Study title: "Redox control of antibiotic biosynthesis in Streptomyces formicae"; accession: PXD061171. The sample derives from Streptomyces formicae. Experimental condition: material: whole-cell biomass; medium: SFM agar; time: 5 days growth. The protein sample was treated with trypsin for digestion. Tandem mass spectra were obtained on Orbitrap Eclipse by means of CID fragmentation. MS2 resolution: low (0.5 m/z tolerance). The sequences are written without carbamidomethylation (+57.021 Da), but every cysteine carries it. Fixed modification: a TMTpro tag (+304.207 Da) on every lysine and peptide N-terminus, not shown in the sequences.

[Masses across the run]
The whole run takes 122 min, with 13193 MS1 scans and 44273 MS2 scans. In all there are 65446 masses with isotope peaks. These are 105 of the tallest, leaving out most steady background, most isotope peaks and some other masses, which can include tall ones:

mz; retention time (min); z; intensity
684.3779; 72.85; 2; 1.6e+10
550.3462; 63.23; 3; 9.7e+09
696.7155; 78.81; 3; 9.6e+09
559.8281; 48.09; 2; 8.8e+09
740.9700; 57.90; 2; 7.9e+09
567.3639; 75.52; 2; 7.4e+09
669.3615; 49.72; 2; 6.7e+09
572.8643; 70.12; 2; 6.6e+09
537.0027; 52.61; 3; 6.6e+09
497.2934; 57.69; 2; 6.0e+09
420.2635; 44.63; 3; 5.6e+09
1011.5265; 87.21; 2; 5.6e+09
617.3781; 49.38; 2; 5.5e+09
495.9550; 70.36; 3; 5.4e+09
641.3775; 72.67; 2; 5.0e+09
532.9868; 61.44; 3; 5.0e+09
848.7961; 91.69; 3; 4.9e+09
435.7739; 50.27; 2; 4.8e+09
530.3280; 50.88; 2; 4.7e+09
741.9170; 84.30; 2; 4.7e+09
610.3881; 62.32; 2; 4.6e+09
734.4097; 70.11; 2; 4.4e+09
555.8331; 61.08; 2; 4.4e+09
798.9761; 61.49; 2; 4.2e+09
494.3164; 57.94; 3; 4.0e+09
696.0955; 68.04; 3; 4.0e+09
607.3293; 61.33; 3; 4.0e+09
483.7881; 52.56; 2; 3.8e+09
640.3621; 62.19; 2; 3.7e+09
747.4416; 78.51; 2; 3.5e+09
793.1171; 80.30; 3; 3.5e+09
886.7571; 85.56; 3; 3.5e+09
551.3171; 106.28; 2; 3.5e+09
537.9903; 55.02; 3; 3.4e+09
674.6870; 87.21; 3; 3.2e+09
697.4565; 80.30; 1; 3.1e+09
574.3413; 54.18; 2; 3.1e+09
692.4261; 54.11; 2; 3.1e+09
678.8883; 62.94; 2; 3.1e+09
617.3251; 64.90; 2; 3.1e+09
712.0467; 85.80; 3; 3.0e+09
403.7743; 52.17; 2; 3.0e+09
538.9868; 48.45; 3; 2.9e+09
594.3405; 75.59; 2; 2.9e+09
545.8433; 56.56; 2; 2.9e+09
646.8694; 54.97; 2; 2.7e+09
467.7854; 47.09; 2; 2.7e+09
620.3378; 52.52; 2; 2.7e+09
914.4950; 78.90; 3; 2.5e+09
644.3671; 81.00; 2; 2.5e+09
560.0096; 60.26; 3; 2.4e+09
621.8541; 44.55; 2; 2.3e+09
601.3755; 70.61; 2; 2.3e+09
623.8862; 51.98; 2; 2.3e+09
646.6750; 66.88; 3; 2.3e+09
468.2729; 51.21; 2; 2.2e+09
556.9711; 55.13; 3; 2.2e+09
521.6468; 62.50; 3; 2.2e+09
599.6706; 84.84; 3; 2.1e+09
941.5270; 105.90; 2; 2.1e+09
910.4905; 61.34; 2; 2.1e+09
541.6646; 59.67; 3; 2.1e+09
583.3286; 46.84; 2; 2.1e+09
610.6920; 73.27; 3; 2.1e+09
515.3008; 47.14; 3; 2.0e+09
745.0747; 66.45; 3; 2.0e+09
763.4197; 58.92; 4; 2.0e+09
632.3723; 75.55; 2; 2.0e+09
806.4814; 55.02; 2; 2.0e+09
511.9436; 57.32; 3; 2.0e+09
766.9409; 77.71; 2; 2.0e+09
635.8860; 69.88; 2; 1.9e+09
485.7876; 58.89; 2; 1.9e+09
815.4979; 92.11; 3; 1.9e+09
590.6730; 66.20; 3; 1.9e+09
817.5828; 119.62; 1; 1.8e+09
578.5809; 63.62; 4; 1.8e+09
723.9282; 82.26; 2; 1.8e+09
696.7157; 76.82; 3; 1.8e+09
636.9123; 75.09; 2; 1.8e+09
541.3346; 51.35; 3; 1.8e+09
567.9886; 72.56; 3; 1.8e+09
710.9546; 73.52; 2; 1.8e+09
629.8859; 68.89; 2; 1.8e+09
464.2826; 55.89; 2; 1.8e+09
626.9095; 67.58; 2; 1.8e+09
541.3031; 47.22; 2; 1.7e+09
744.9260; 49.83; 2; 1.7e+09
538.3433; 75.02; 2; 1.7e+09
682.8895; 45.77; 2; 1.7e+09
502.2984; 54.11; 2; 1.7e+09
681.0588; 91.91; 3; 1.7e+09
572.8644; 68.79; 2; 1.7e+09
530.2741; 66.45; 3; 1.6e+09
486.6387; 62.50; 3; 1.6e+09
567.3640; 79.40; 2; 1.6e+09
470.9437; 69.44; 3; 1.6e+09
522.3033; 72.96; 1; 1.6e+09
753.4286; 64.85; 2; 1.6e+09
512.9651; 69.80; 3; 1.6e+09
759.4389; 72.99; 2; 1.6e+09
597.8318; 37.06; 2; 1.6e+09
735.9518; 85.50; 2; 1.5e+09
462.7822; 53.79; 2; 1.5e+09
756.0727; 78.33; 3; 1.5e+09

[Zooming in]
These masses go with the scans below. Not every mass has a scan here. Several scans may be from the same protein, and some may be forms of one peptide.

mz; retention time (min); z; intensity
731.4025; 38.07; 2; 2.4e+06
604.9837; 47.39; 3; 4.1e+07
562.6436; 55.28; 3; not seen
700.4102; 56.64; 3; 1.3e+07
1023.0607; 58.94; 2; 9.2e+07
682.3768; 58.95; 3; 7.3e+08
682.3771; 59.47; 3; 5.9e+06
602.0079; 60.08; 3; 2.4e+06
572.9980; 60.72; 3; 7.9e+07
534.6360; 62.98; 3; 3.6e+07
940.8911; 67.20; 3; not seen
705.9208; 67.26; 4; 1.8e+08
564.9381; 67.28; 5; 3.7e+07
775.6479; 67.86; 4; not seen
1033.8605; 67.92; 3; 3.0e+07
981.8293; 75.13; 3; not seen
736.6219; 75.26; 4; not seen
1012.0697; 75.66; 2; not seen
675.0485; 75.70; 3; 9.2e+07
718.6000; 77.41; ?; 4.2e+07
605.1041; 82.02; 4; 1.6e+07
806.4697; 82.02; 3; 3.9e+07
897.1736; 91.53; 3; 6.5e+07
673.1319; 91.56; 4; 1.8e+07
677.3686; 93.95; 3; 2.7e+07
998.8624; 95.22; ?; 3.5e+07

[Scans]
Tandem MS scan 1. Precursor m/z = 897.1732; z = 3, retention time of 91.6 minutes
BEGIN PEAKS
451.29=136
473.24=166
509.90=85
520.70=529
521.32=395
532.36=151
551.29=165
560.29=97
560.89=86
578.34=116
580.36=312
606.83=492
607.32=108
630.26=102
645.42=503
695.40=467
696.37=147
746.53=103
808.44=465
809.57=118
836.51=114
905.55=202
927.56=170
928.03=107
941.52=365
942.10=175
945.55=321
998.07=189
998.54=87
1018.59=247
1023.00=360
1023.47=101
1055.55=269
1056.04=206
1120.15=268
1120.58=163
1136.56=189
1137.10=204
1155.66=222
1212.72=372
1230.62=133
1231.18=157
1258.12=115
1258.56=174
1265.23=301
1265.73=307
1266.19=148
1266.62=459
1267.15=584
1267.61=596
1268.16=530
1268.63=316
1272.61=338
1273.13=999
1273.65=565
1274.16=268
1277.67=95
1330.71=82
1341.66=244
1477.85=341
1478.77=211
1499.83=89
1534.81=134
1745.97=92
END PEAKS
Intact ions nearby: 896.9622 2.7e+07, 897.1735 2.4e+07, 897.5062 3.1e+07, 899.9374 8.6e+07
Candidates: {"INLPYITASAEGPLHLDEK": "99%"}
Source protein: Chaperone protein DnaK (dnaK, A0A291QBS4)
Peak assignments: y1 (451.29), y5^2+ (473.24), b6^2+ (509.90), b2 (532.36), y7^2+ (578.34), y2 (580.36), y8^2+ (606.83), b3 (645.42), y3 (695.40), y3 iso1 (696.37), y4 (808.44), y4 iso1 (809.57), y13^2+ (836.51), b5 (905.55), y5-H2O (927.56), b15^2+ (941.52), y5 (945.55), b16^2+ (998.07), b6 (1018.59), y16^2+ (1023.00), b17^2+ (1055.55), b18^2+ (1120.15), y18^2+ (1137.10), y7 (1155.66), y8 (1212.72), b9 (1277.67), y9 (1341.66), b11 (1477.85), b11 iso1 (1478.77), y11 (1499.83), b12 (1534.81)

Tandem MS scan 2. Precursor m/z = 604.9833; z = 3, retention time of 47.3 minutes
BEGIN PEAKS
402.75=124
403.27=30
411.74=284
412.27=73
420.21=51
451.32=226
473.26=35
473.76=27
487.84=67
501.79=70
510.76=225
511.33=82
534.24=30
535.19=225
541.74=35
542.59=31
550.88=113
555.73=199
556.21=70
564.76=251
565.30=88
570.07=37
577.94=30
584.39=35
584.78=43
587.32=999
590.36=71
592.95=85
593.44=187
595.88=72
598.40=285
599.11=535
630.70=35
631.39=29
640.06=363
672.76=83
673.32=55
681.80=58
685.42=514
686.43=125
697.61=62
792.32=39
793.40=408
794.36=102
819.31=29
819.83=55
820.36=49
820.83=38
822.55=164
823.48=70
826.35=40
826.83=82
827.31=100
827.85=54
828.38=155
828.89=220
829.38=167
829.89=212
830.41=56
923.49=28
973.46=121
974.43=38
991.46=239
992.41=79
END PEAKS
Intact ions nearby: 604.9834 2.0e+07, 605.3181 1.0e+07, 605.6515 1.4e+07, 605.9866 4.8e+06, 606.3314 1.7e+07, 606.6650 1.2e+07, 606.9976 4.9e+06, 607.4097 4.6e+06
Candidates: {"DDSGNPTHSFK": "99%"}
Source protein: Threonine synthase (KY5_3672c, A0A291QA70)
Peak assignments: y4^2+ (411.74), b1 (420.21), y1 (451.32), y6^2+ (510.76), b2 (535.19), b8-H2O^2+ (555.73), b8^2+ (564.76), y8-H2O^2+ (587.32), y2 (598.40), prec-H2O^3+ (599.11), y9^2+ (640.06), b10^2+ (681.80), y3 (685.42), y3 iso1 (686.43), b5 (793.40), b5 iso1 (794.36), y4 (822.55), y4 iso1 (823.48), y5 (923.49), b7-H2O (973.46), b7 (991.46), b7 iso1 (992.41)

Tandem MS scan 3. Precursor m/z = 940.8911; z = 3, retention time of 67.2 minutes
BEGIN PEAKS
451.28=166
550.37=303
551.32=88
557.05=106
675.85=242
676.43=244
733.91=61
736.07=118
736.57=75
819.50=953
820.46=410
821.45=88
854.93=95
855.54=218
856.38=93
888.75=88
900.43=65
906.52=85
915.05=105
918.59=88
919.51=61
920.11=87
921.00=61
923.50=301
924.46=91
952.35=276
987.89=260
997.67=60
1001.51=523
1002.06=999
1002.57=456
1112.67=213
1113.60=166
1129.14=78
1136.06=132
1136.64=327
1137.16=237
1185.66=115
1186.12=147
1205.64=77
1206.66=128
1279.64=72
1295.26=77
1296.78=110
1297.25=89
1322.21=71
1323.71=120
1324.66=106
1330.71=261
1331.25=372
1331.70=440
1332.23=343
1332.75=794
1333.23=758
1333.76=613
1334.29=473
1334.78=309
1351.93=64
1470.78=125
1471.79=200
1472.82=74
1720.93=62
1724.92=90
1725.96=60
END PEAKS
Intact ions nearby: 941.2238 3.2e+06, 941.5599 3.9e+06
Candidates: {"FLKDNEDKVPGDVK": "99%"}
Source protein: Chaperone protein DnaK (dnaK, A0A291QBS4)
Peak assignments: y1 (451.28), y2 (550.37), y2 iso1 (551.32), b4^2+ (557.05), y7^2+ (675.85), y8^2+ (733.91), b7^2+ (736.07), y5 (819.50), y5 iso1 (820.46), y10^2+ (854.93), y6-H2O (900.43), y6 (918.59), y6 iso1 (919.51), b8^2+ (952.35), b3 (997.67), b9^2+ (1002.06), b4 (1112.67), b4 iso1 (1113.60), y12^2+ (1129.14), b12^2+ (1136.64), b13^2+ (1186.12), b7 (1470.78)

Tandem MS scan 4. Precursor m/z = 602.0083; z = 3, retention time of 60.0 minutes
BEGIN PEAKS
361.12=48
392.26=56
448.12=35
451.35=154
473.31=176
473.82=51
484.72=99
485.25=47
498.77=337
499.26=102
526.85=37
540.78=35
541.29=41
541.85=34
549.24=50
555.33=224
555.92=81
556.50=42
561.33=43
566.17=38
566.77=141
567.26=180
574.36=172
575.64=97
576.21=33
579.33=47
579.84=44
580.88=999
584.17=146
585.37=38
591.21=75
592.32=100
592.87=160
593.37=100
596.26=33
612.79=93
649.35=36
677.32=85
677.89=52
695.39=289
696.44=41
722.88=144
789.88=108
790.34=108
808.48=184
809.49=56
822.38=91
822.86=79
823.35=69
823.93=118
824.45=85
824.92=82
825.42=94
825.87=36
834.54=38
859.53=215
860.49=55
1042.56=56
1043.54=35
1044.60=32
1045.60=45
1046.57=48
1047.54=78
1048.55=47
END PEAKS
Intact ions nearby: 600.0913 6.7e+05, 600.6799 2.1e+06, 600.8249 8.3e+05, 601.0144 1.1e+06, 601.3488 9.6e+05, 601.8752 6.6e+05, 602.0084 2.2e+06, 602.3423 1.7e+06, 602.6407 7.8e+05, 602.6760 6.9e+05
Relative to scan 1, this peptide measures about 885.49 Da lighter. The peaks in common include that scan's y1, y3, y4 and y5^2+. Moved by the same mass, divided by the ion's charge: that scan's b9 to 392.26 (b1 here), b11 to 592.32 (b3 here), b12 to 649.35 (b4 here), b15^2+ to 498.77 (b7^2+ here), b16^2+ to 555.33 (b8^2+ here).
Candidates: {"SAEGPLHLDEK": "99%"}
Source protein: Chaperone protein DnaK (dnaK, A0A291QBS4)
Peak assignments: b1 (392.26), y1 (451.35), y5^2+ (473.31), b7^2+ (498.77), b8^2+ (555.33), b3-H2O (574.36), b3 (592.32), b9^2+ (612.79), b4 (649.35), b10^2+ or y3-H2O (677.32), y3 (695.39), y3 iso1 (696.44), y4 (808.48), y4 iso1 (809.49), b6 (859.53), b6 iso1 (860.49)

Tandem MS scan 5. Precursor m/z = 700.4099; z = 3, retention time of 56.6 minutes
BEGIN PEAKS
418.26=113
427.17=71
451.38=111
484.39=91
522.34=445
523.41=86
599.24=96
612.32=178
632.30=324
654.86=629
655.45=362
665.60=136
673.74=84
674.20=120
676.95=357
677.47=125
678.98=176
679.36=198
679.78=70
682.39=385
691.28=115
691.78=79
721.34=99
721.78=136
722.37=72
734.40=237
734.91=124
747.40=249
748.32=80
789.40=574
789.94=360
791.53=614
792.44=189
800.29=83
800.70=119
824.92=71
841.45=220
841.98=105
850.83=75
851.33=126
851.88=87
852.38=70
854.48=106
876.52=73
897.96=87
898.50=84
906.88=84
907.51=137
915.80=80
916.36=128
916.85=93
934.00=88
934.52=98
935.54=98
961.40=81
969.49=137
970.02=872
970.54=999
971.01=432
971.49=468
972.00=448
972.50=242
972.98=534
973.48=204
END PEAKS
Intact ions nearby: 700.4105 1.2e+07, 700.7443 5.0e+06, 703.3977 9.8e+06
Candidates: {"IVDDEKPGDAK": "99%"}
Source protein: Chaperone protein DnaK (dnaK, A0A291QBS4)
Peak assignments: b1 (418.26), y1 (451.38), y2 (522.34), y2 iso1 (523.41), y6^2+ (612.32), b3 (632.30), b6^2+ (654.86), y7^2+ (676.95), y8^2+ (734.40), b4 (747.40), b4 iso1 (748.32), b9^2+ (789.40), y5 (791.53), y5 iso1 (792.44), b10^2+ (824.92), y10^2+ (841.45), b5 (876.52)

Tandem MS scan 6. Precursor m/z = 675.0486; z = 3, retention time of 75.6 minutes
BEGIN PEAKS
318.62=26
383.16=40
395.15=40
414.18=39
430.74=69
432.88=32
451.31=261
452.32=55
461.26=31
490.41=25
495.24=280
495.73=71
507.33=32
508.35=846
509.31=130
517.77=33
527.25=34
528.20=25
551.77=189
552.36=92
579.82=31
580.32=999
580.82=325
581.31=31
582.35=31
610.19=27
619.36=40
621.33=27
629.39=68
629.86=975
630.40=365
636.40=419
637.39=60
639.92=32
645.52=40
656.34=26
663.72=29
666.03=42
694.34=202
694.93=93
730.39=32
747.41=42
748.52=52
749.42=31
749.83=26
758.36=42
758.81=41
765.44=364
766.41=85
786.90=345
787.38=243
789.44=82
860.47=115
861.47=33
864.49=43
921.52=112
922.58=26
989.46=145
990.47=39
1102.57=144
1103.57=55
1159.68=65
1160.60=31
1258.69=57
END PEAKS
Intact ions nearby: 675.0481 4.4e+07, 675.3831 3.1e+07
Candidates: {"ADNLAAELGVEQGK": "99%"}
Source protein: Threonine synthase (KY5_3672c, A0A291QA70)
Peak assignments: y5^2+ (432.88), y1 (451.31), y1 iso1 (452.32), y6^2+ (461.26), y2-H2O (490.41), b7^2+ (495.24), y2 (508.35), y2 iso1 (509.31), y7^2+ (517.77), b8^2+ (551.77), b9^2+ (580.32), y3-NH3 (619.36), b10^2+ (629.86), y3 (636.40), y3 iso1 (637.39), b11^2+ (694.34), y4-H2O (747.41), y4 (765.44), y4 iso1 (766.41), b13^2+ (786.90), b5 (789.44), b6 (860.47), b6 iso1 (861.47), y5 (864.49), y6 (921.52), y6 iso1 (922.58), b7 (989.46), b7 iso1 (990.47), b8 (1102.57), b8 iso1 (1103.57), b9 (1159.68), b9 iso1 (1160.60), b10 (1258.69)

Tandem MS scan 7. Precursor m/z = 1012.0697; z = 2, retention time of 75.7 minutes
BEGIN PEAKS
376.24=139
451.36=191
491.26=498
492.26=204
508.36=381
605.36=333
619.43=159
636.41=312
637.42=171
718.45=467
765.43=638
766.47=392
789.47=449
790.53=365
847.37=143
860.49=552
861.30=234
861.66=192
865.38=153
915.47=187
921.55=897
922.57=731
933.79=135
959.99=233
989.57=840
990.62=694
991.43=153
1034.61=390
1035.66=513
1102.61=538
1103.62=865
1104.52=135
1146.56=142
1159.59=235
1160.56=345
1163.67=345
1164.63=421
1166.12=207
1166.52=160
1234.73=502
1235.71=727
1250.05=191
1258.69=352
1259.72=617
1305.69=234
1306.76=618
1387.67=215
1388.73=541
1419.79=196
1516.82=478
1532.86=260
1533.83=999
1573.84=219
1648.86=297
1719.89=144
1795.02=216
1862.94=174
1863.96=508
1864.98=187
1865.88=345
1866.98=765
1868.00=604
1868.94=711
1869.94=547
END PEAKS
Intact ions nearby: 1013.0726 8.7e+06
The same neutral mass as scan 6, at another charge and at about the same time. Shared peaks include scan 6's b8, b9, b10, y1, y2, y3, y4 and y6.
Candidates: {"ADNLAAELGVEQGK": "99%"}
Source protein: Threonine synthase (KY5_3672c, A0A291QA70)
Peak assignments: b1 (376.24), y1 (451.36), b2 (491.26), b2 iso1 (492.26), y2 (508.36), b3 (605.36), y3-NH3 (619.43), y3 (636.41), y3 iso1 (637.42), b4 (718.45), y4 (765.43), y4 iso1 (766.47), b5 (789.47), b6 (860.49), b6 iso1 (861.30), y6 (921.55), b7 (989.57), y7 (1034.61), b8 (1102.61), y8-NH3 (1146.56), b9 (1159.59), y8 (1163.67), y9 (1234.73), b10 (1258.69), y10 (1305.69), b11 (1387.67), y12 (1532.86)

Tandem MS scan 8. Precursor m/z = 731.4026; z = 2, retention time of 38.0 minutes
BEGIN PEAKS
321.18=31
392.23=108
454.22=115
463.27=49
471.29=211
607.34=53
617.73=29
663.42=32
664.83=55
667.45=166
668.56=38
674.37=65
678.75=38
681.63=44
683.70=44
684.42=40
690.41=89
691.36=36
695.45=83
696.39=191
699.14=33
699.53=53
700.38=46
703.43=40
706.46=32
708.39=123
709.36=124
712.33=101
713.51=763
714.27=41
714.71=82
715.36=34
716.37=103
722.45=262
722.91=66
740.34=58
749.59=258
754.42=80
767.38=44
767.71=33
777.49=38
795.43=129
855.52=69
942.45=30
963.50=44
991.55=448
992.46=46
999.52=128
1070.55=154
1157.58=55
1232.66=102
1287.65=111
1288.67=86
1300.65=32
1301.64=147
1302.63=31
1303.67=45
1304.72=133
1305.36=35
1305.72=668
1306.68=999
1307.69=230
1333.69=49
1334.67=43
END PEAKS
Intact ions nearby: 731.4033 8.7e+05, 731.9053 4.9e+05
Candidates: {"SAGSTSPVPAQR": "99%"}
Source protein: Transcriptional regulator, TetR family (KY5_5335, A0A291QFW9)
Peak assignments: b1 (392.23), y4-NH3 (454.22), b2 (463.27), y4 (471.29), b4 (607.34), y6 (667.45), y6 iso1 (668.56), b5-H2O (690.41), b5 (708.39), prec-H2O^2+ (722.45), y7 (754.42), a6 (767.38), b6-H2O (777.49), b6 (795.43), y8 (855.52), y9 (942.45), a8 (963.50), b8 (991.55), b8 iso1 (992.46), y10 (999.52), y11 (1070.55), b11 (1287.65), b11 iso1 (1288.67)

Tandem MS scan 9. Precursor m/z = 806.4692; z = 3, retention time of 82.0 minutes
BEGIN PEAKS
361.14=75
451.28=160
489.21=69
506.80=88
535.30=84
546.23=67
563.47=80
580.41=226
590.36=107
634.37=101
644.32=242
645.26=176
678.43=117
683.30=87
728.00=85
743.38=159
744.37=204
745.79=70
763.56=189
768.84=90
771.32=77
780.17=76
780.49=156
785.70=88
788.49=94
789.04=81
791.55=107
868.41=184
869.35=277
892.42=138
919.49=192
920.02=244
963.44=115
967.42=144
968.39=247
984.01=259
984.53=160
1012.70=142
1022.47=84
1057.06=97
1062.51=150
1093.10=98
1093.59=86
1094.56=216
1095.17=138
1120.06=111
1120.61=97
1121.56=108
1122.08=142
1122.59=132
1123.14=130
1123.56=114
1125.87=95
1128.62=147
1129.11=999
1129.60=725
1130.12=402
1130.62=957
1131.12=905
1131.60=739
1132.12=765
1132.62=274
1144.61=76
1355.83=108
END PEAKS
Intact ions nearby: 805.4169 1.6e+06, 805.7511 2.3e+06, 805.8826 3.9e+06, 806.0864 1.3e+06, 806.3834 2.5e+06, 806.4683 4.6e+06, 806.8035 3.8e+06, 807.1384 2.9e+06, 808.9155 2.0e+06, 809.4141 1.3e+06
Candidates: {"TEVEEAVTELKEK": "90%"}
Source protein: Chaperone protein DnaK (dnaK, A0A291QBS4)
Peak assignments: y1 (451.28), y3^2+ (506.80), b2 (535.30), y2 (580.41), b3 (634.37), y6^2+ (678.43), y7^2+ (728.00), y8^2+ or b4 (763.56), b5 or y10^2+ (892.42), b11^2+ (920.02), b6 (963.44), b12^2+ (984.01), y3 (1012.70), b7 (1062.51), y4 (1125.87), y6 (1355.83)

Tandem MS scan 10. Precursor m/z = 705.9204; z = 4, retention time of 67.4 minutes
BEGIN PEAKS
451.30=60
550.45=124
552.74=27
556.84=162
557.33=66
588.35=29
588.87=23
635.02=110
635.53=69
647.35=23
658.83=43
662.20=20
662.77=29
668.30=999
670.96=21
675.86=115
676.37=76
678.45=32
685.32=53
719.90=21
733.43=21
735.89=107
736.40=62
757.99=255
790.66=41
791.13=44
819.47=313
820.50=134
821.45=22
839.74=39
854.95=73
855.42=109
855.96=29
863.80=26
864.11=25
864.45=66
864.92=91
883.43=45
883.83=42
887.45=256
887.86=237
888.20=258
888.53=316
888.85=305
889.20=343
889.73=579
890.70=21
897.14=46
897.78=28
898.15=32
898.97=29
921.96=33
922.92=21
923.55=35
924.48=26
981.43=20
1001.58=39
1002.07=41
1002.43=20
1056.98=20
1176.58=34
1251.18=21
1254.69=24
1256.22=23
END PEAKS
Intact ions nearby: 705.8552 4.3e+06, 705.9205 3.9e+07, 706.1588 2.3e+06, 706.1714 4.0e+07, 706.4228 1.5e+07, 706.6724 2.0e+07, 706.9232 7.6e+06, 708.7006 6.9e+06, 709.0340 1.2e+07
The same neutral mass as scan 3, in a different charge state and at about the same time. Shared peaks include scan 3's b7^2+, b9^2+, y1, y2, y5, y7^2+, y8^2+ and y10^2+.
Candidates: {"FLKDNEDKVPGDVK": "99%"}
Source protein: Chaperone protein DnaK (dnaK, A0A291QBS4)
Peak assignments: y1 (451.30), y2 (550.45), b4^2+ (556.84), b8^3+ (635.02), y3-H2O (647.35), b9^3+ (668.30), y7^2+ (675.86), y8^2+ (733.43), b7^2+ (735.89), b12^3+ (757.99), y5 (819.47), y5 iso1 (820.50), y10^2+ (855.42), b9^2+ (1001.58)

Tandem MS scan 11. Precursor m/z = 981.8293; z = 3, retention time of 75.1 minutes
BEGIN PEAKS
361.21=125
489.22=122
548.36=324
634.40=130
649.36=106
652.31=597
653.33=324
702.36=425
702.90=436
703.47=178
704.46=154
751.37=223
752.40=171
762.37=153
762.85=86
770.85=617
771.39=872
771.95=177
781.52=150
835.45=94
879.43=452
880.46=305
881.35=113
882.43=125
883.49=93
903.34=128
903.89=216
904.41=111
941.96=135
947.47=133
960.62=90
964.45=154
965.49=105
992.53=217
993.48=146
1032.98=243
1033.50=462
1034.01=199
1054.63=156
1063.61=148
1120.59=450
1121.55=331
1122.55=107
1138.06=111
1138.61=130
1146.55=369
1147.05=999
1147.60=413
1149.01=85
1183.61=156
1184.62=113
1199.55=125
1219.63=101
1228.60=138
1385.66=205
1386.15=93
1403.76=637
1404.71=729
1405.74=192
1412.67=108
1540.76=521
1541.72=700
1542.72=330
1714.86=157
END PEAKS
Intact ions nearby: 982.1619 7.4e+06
Candidates: {"SEIFTTAEDNQPSVQIQVYQGER": "99%"}
Source protein: Chaperone protein DnaK (dnaK, A0A291QBS4)
Peak assignments: y3 (361.21), y4 (489.22), b3 (634.40), y5 (652.31), y5 iso1 (653.33), y12^2+ (702.36), y6 (751.37), b11^2+ (770.85), b4 (781.52), y7 (879.43), y7 iso1 (880.46), b5 (882.43), y8 (992.53), y8 iso1 (993.48), b16^2+ (1033.50), b7 (1054.63), y9 (1120.59), y9 iso1 (1121.55), b18^2+ (1147.05), b8 (1183.61), b8 iso1 (1184.62), y10 (1219.63), b19^2+ (1228.60), b22^2+ or y12-H2O (1385.66), y12 (1403.76), b10 (1412.67), b11 (1540.76)

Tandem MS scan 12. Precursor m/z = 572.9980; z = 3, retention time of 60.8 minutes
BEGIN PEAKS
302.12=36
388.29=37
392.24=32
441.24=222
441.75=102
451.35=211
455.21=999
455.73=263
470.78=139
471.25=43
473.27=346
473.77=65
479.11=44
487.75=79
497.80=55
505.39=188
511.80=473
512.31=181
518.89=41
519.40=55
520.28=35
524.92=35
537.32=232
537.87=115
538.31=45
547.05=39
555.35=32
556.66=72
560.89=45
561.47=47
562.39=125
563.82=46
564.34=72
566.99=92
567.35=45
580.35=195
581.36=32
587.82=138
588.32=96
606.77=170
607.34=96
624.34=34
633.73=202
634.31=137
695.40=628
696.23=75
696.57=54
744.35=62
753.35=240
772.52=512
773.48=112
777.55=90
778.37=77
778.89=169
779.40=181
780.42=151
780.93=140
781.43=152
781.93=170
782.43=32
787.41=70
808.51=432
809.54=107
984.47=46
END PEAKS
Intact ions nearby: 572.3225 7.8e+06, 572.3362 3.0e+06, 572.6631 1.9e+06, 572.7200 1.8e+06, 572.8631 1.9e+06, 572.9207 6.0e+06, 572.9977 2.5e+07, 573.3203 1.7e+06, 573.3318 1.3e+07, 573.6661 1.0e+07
Relative to scan 4, the neutral mass is about 87.03 Da lighter. The peaks in common include scan 4's y1, y3, y4 and y5^2+. Moved by the same mass, divided by the ion's charge: scan 4's b3 to 505.39 (b2 here), b4 to 562.39 (b3 here), b6 to 772.52 (b5 here), b7^2+ to 455.21 (b6^2+ here), b8^2+ to 511.80 (b7^2+ here).
Candidates: {"AEGPLHLDEK": "99%"}
Source protein: Chaperone protein DnaK (dnaK, A0A291QBS4)
Peak assignments: y1 (451.35), b6^2+ (455.21), y5^2+ (473.27), b2 (505.39), b7^2+ (511.80), b3 (562.39), prec-H2O^3+ (566.99), y2 (580.35), y2 iso1 (581.36), y8^2+ (606.77), b9^2+ (633.73), y3 (695.40), y3 iso1 (696.23), b5 (772.52), b5 iso1 (773.48), y4 (808.51), y4 iso1 (809.54)

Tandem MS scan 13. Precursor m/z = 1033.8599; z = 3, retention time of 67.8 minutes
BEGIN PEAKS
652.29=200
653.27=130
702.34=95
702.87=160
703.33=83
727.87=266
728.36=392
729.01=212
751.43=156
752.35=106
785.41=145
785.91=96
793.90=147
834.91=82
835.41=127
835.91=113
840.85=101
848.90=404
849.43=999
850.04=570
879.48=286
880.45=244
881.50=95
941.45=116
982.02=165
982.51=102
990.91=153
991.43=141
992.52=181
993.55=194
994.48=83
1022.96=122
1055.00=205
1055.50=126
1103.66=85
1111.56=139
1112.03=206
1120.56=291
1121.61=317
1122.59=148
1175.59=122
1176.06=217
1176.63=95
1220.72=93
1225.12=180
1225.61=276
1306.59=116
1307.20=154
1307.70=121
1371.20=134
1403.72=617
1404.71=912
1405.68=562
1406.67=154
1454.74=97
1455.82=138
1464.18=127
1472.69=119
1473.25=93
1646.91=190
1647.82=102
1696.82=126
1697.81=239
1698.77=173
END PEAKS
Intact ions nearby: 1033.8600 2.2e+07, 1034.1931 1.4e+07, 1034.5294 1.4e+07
Compared with scan 11, the neutral mass is about 156.09 Da heavier. The peaks in common include scan 11's y5, y6, y7, y8, y9, y12 and y12^2+. Moved by the same mass, divided by the ion's charge: scan 11's b11 to 1696.82 (b12 here), b11^2+ to 848.90 (b12^2+ here), b18^2+ to 1225.12 (b19^2+ here).
Candidates: {"RSEIFTTAEDNQPSVQIQVYQGER": "90%"}
Source protein: Chaperone protein DnaK (dnaK, A0A291QBS4)
Peak assignments: y5 (652.29), y12^2+ (702.34), b10^2+ (728.36), y6 (751.43), b12^2+ (848.90), y7 (879.48), b14^2+ (941.45), y8 (992.52), b16^2+ (1055.00), b17^2+ or a7 (1111.56), y9 (1120.56), b7-H2O (1121.61), b18^2+ (1175.59), b19^2+ (1225.12), y11 (1306.59), y12 (1403.72), b10 (1454.74), b12 (1696.82)

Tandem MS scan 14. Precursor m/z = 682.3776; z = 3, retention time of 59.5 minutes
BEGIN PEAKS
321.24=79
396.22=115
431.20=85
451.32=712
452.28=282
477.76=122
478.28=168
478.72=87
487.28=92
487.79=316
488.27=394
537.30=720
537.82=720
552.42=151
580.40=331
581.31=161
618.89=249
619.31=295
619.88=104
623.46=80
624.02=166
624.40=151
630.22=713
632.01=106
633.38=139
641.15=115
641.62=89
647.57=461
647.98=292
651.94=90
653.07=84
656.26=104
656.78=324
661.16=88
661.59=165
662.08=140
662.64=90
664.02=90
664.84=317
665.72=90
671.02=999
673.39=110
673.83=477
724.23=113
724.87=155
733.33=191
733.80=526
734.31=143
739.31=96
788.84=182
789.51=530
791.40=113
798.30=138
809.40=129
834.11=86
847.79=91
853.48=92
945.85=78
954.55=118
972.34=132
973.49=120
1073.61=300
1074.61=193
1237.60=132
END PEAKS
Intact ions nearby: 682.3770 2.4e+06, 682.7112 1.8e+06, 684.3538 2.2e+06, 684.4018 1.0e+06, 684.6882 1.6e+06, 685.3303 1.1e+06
Candidates: {"NQGEQLVYQTEK": "90%"}
Source protein: Chaperone protein DnaK (dnaK, A0A291QBS4)
Peak assignments: y1 (451.32), y1 iso1 (452.28), b6^2+ (487.79), b7^2+ (537.30), y2 (580.40), y2 iso1 (581.31), b8^2+ (619.31), y8^2+ (656.78), b9-H2O^2+ (673.83), b10^2+ (733.80), y4 (809.40), y5-H2O (954.55), b7 (1073.61), b7 iso1 (1074.61)

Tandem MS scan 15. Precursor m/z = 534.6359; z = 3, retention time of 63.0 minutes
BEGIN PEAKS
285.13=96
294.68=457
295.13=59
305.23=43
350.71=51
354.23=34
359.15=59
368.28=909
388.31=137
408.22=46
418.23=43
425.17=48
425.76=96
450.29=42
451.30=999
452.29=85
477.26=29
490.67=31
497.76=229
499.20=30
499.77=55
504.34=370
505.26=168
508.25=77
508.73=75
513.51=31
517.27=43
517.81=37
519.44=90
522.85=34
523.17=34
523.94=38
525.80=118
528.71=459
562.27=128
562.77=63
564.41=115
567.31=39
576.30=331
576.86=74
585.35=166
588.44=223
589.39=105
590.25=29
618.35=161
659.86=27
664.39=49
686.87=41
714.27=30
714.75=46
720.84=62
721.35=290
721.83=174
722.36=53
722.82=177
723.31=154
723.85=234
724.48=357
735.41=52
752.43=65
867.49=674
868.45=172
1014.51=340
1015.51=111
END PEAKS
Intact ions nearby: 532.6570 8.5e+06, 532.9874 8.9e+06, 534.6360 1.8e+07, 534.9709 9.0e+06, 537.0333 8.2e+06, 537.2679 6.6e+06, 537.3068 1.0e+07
Candidates: {"LNGYDFHK": "99%"}
Source protein: Putative ABC transporter solute-binding protein (KY5_0887c, A0A291Q342)
Peak assignments: y2^2+ (294.68), b1 (418.23), y4^2+ (425.76), y1 (451.30), y1 iso1 (452.29), a2 (504.34), prec-H2O^3+ (528.71), b7^2+ (576.30), y2 (588.44), y3 (735.41), b4 (752.43), b5 (867.49), b5 iso1 (868.45), b6 (1014.51), b6 iso1 (1015.51)

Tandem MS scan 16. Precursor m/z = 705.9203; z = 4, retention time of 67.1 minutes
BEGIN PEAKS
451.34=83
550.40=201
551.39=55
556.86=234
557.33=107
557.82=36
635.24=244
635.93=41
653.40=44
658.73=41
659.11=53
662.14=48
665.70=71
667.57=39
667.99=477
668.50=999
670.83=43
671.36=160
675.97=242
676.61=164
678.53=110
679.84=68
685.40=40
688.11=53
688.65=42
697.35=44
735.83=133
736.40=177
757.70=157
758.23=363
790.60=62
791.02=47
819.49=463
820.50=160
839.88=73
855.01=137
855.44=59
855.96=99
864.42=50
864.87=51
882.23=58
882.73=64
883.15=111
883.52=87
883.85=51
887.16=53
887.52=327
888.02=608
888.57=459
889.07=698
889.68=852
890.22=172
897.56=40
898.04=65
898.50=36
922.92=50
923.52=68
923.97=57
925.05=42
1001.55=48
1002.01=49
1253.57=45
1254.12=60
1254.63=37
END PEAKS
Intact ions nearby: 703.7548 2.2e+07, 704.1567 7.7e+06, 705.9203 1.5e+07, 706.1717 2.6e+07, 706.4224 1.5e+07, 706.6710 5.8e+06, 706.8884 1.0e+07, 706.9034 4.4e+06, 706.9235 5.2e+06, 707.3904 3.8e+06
The same precursor as scan 10 and at about the same time. Shared peaks include that scan's b9^2+, b9^3+, b12^3+, y1, y2, y5, y7^2+ and y10^2+.
Candidates: {"FLKDNEDKVPGDVK": "99%"}
Source protein: Chaperone protein DnaK (dnaK, A0A291QBS4)
Peak assignments: y1 (451.34), y2 (550.40), y2 iso1 (551.39), b4^2+ (556.86), b8^3+ (635.24), b9^3+ (668.50), y7^2+ (675.97), b6^2+ (678.53), b7^2+ (736.40), b12^3+ (758.23), y5 (819.49), y5 iso1 (820.50), y10^2+ (855.01), b9^2+ (1001.55)

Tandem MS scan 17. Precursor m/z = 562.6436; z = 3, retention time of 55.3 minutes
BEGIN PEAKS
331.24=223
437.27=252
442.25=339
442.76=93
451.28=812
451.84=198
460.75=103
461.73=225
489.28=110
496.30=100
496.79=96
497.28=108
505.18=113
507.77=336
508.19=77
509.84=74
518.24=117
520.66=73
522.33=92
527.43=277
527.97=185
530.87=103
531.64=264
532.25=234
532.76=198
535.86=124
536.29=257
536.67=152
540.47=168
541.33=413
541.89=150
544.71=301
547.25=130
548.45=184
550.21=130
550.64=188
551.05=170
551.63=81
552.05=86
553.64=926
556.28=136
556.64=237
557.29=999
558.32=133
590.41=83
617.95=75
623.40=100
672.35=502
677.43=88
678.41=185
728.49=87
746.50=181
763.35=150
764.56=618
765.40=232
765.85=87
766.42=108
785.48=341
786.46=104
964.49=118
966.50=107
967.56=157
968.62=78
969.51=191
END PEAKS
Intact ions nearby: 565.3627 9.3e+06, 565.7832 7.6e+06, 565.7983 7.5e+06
Candidates: {"ALTSSHLDPEVGR": "99%"}
Source protein: Sucraseferredoxin family protein (KY5_5964c, A0A291QHA1)
Peak assignments: y3 (331.24), b6-H2O^2+ or y4-H2O (442.25), b6^2+ (451.28), y8^2+ (461.73), b2 (489.28), b7^2+ (507.77), y5 (557.29), y5 iso1 (558.32), b3 (590.41), y6 (672.35), b4 (677.43), b10^2+ (678.41), b5-H2O (746.50), b5 (764.56), b5 iso1 (765.40), y7 (785.48), y7 iso1 (786.46)

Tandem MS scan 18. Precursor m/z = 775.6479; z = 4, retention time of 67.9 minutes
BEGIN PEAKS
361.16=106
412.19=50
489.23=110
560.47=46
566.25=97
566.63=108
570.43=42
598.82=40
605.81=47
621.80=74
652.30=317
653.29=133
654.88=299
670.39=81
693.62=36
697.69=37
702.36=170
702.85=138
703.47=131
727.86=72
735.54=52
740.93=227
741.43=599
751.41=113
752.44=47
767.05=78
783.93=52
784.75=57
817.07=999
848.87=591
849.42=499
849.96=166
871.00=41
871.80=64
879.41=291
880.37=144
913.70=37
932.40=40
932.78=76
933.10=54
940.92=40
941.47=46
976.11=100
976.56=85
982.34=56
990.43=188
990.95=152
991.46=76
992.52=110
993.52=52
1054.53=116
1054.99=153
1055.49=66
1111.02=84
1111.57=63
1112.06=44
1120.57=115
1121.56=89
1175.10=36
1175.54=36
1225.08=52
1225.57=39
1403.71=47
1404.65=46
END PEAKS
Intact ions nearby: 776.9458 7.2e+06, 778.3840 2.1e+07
The same neutral mass as scan 13, at another charge and at about the same time. The peaks in common include scan 13's b18^2+, y5, y6, y7, y8, y9, y12 and y12^2+.
Candidates: {"RSEIFTTAEDNQPSVQIQVYQGER": "99%"}
Source protein: Chaperone protein DnaK (dnaK, A0A291QBS4)
Peak assignments: y3 (361.16), y4 (489.23), b7^2+ (570.43), b8^2+ (605.81), y5 (652.30), y5 iso1 (653.29), b9^2+ (670.39), y12^2+ (702.36), b10^2+ (727.86), y6 (751.41), y6 iso1 (752.44), b12^2+ (848.87), y7 (879.41), y7 iso1 (880.37), b14^2+ (940.92), b15^2+ (990.43), y8 (992.52), y8 iso1 (993.52), b16^2+ (1054.99), b17^2+ (1111.02), y9 (1120.57), y9 iso1 (1121.56), b18^2+ (1175.10), y12 (1403.71), y12 iso1 (1404.65)

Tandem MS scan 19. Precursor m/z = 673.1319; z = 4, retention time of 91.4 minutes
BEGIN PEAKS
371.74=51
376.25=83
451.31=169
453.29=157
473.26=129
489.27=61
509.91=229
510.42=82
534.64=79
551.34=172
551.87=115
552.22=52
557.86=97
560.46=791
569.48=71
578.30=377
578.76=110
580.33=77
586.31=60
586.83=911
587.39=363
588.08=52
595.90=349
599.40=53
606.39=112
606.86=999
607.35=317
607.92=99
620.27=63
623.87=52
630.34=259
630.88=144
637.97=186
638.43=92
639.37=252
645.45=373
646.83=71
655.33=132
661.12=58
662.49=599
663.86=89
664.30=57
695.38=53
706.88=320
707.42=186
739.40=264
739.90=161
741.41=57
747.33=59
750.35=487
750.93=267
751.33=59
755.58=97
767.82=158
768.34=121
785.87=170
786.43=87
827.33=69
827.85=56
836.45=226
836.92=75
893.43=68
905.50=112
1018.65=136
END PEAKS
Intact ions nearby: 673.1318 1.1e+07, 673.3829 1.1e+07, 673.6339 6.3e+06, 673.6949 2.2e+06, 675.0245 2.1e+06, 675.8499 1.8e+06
Same neutral mass as scan 1, in a different charge state and at about the same time. Recurring here: that scan's b6, y1, y2, y3, y5^2+, y7^2+, y8^2+ and y13^2+.
Candidates: {"INLPYITASAEGPLHLDEK": "99%"}
Source protein: Chaperone protein DnaK (dnaK, A0A291QBS4)
Peak assignments: y1 (451.31), y5^2+ (473.26), y7^2+ (578.30), y2 (580.33), y14^3+ or b8^2+ (595.90), y8^2+ (606.86), b9-H2O^2+ (630.34), b9^2+ (639.37), b3 (645.45), y3 (695.38), y10^2+ (706.88), b11^2+ (739.40), y11^2+ (750.35), b12^2+ (767.82), y12^2+ (785.87), y13^2+ (836.45), b5 (905.50), b6 (1018.65)

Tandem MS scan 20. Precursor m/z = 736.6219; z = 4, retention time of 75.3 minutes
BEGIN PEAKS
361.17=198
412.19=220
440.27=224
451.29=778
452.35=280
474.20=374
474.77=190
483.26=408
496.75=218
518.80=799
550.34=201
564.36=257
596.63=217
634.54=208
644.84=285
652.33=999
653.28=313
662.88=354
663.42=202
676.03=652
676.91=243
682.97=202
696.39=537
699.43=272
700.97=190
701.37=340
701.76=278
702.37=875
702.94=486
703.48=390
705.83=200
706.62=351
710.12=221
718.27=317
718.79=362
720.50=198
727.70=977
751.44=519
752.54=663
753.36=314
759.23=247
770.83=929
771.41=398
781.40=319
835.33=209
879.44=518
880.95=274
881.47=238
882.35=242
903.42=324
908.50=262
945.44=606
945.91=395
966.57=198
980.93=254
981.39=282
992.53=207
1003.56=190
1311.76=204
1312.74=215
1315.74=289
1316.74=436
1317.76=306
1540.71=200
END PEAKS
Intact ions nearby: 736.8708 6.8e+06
The same neutral mass as scan 11, in a different charge state and at about the same time. Recurring here: scan 11's b11, b11^2+, y3, y5, y6, y7, y8 and y12^2+.
Candidates: {"SEIFTTAEDNQPSVQIQVYQGER": "99%"}
Source protein: Chaperone protein DnaK (dnaK, A0A291QBS4)
Peak assignments: y3 (361.17), y7^2+ (440.27), y8^2+ (496.75), b3 (634.54), y11-H2O^2+ (644.84), y5 (652.33), y5 iso1 (653.28), y12^2+ (702.37), y6 (751.44), b11^2+ (770.83), b4 (781.40), y7 (879.44), y15^2+ (880.95), b5 (882.35), b14-H2O^2+ (903.42), y16^2+ (945.44), y17^2+ (981.39), y8 (992.53), b21-H2O^2+ (1311.76), b11 (1540.71)

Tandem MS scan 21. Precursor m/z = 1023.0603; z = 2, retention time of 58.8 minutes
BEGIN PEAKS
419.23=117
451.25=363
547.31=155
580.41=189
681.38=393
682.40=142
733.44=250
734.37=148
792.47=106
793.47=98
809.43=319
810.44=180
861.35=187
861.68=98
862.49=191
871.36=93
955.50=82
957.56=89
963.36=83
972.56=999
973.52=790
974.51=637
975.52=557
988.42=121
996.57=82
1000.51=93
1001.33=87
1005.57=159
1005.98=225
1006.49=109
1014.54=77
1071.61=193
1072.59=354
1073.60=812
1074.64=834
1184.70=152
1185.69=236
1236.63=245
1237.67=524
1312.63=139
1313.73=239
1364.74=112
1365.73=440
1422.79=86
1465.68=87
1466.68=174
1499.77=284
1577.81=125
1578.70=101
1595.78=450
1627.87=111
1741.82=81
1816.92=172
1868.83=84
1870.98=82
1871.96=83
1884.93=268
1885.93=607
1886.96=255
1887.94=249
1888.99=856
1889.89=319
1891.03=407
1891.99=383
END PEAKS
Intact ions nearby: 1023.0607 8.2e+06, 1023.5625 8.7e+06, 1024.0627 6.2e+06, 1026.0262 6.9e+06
Same neutral mass as scan 14, in a different charge state. Shared peaks include that scan's b7, y1, y2 and y4.
Candidates: {"NQGEQLVYQTEK": "99%"}
Source protein: Chaperone protein DnaK (dnaK, A0A291QBS4)
Peak assignments: b1 (419.23), y1 (451.25), b2 (547.31), y2 (580.41), y3 (681.38), y3 iso1 (682.40), b4 (733.44), b4 iso1 (734.37), y4-NH3 (792.47), y4 (809.43), y4 iso1 (810.44), b5 (861.35), y5-NH3 (955.50), b6-NH3 (957.56), y5 (972.56), y5 iso1 (973.52), y6 (1071.61), b7 (1073.60), y7 (1184.70), b8 (1236.63), y8 (1312.63), b9 (1364.74), b10 (1465.68), b11-NH3 (1577.81), b11-NH3 iso1 (1578.70)

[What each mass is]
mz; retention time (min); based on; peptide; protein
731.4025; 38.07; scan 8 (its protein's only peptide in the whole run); SAGSTSPVPAQR; Transcriptional regulator, TetR family (A0A291QFW9) (rests on one peptide)
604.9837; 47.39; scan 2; DDSGNPTHSFK; Threonine synthase (A0A291QA70)
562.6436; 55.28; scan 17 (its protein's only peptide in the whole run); ALTSSHLDPEVGR; Sucraseferredoxin family protein (A0A291QHA1) (rests on one peptide)
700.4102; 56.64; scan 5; IVDDEKPGDAK; dnaK
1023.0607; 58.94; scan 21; NQGEQLVYQTEK; dnaK
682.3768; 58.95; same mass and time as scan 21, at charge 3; NQGEQLVYQTEK; dnaK
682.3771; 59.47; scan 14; NQGEQLVYQTEK; dnaK
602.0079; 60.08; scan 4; SAEGPLHLDEK; dnaK
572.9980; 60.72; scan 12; AEGPLHLDEK; dnaK
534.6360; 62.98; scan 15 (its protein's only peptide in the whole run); LNGYDFHK; Putative ABC transporter solute-binding protein (A0A291Q342) (rests on one peptide)
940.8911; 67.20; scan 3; FLKDNEDKVPGDVK; dnaK
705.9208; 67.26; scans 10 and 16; FLKDNEDKVPGDVK; dnaK
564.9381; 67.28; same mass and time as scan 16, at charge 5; FLKDNEDKVPGDVK; dnaK
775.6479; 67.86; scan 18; RSEIFTTAEDNQPSVQIQVYQGER; dnaK
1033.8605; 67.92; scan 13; RSEIFTTAEDNQPSVQIQVYQGER; dnaK
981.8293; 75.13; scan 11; SEIFTTAEDNQPSVQIQVYQGER; dnaK
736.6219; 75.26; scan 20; SEIFTTAEDNQPSVQIQVYQGER; dnaK
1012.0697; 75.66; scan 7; ADNLAAELGVEQGK; Threonine synthase (A0A291QA70)
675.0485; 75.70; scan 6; ADNLAAELGVEQGK; Threonine synthase (A0A291QA70)
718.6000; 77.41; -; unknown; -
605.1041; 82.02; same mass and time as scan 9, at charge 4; TEVEEAVTELKEK; dnaK
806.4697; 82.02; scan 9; TEVEEAVTELKEK; dnaK
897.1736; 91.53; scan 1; INLPYITASAEGPLHLDEK; dnaK
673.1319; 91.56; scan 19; INLPYITASAEGPLHLDEK; dnaK
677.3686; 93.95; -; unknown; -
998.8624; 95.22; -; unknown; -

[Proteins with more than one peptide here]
- Scans 1, 3, 4, 5, 9, 10, 11, 12, 13, 14, 16, 18, 19, 20 and 21: 9 peptides of Chaperone protein DnaK (dnaK, A0A291QBS4). These scans cover residues 251-269, 393-416, 508-546 and 610-620 of its 624 residues.
- Scans 2, 6 and 7: 2 peptides of Threonine synthase (KY5_3672c, A0A291QA70). These scans cover residues 101-114 and 119-129 of its 431 residues.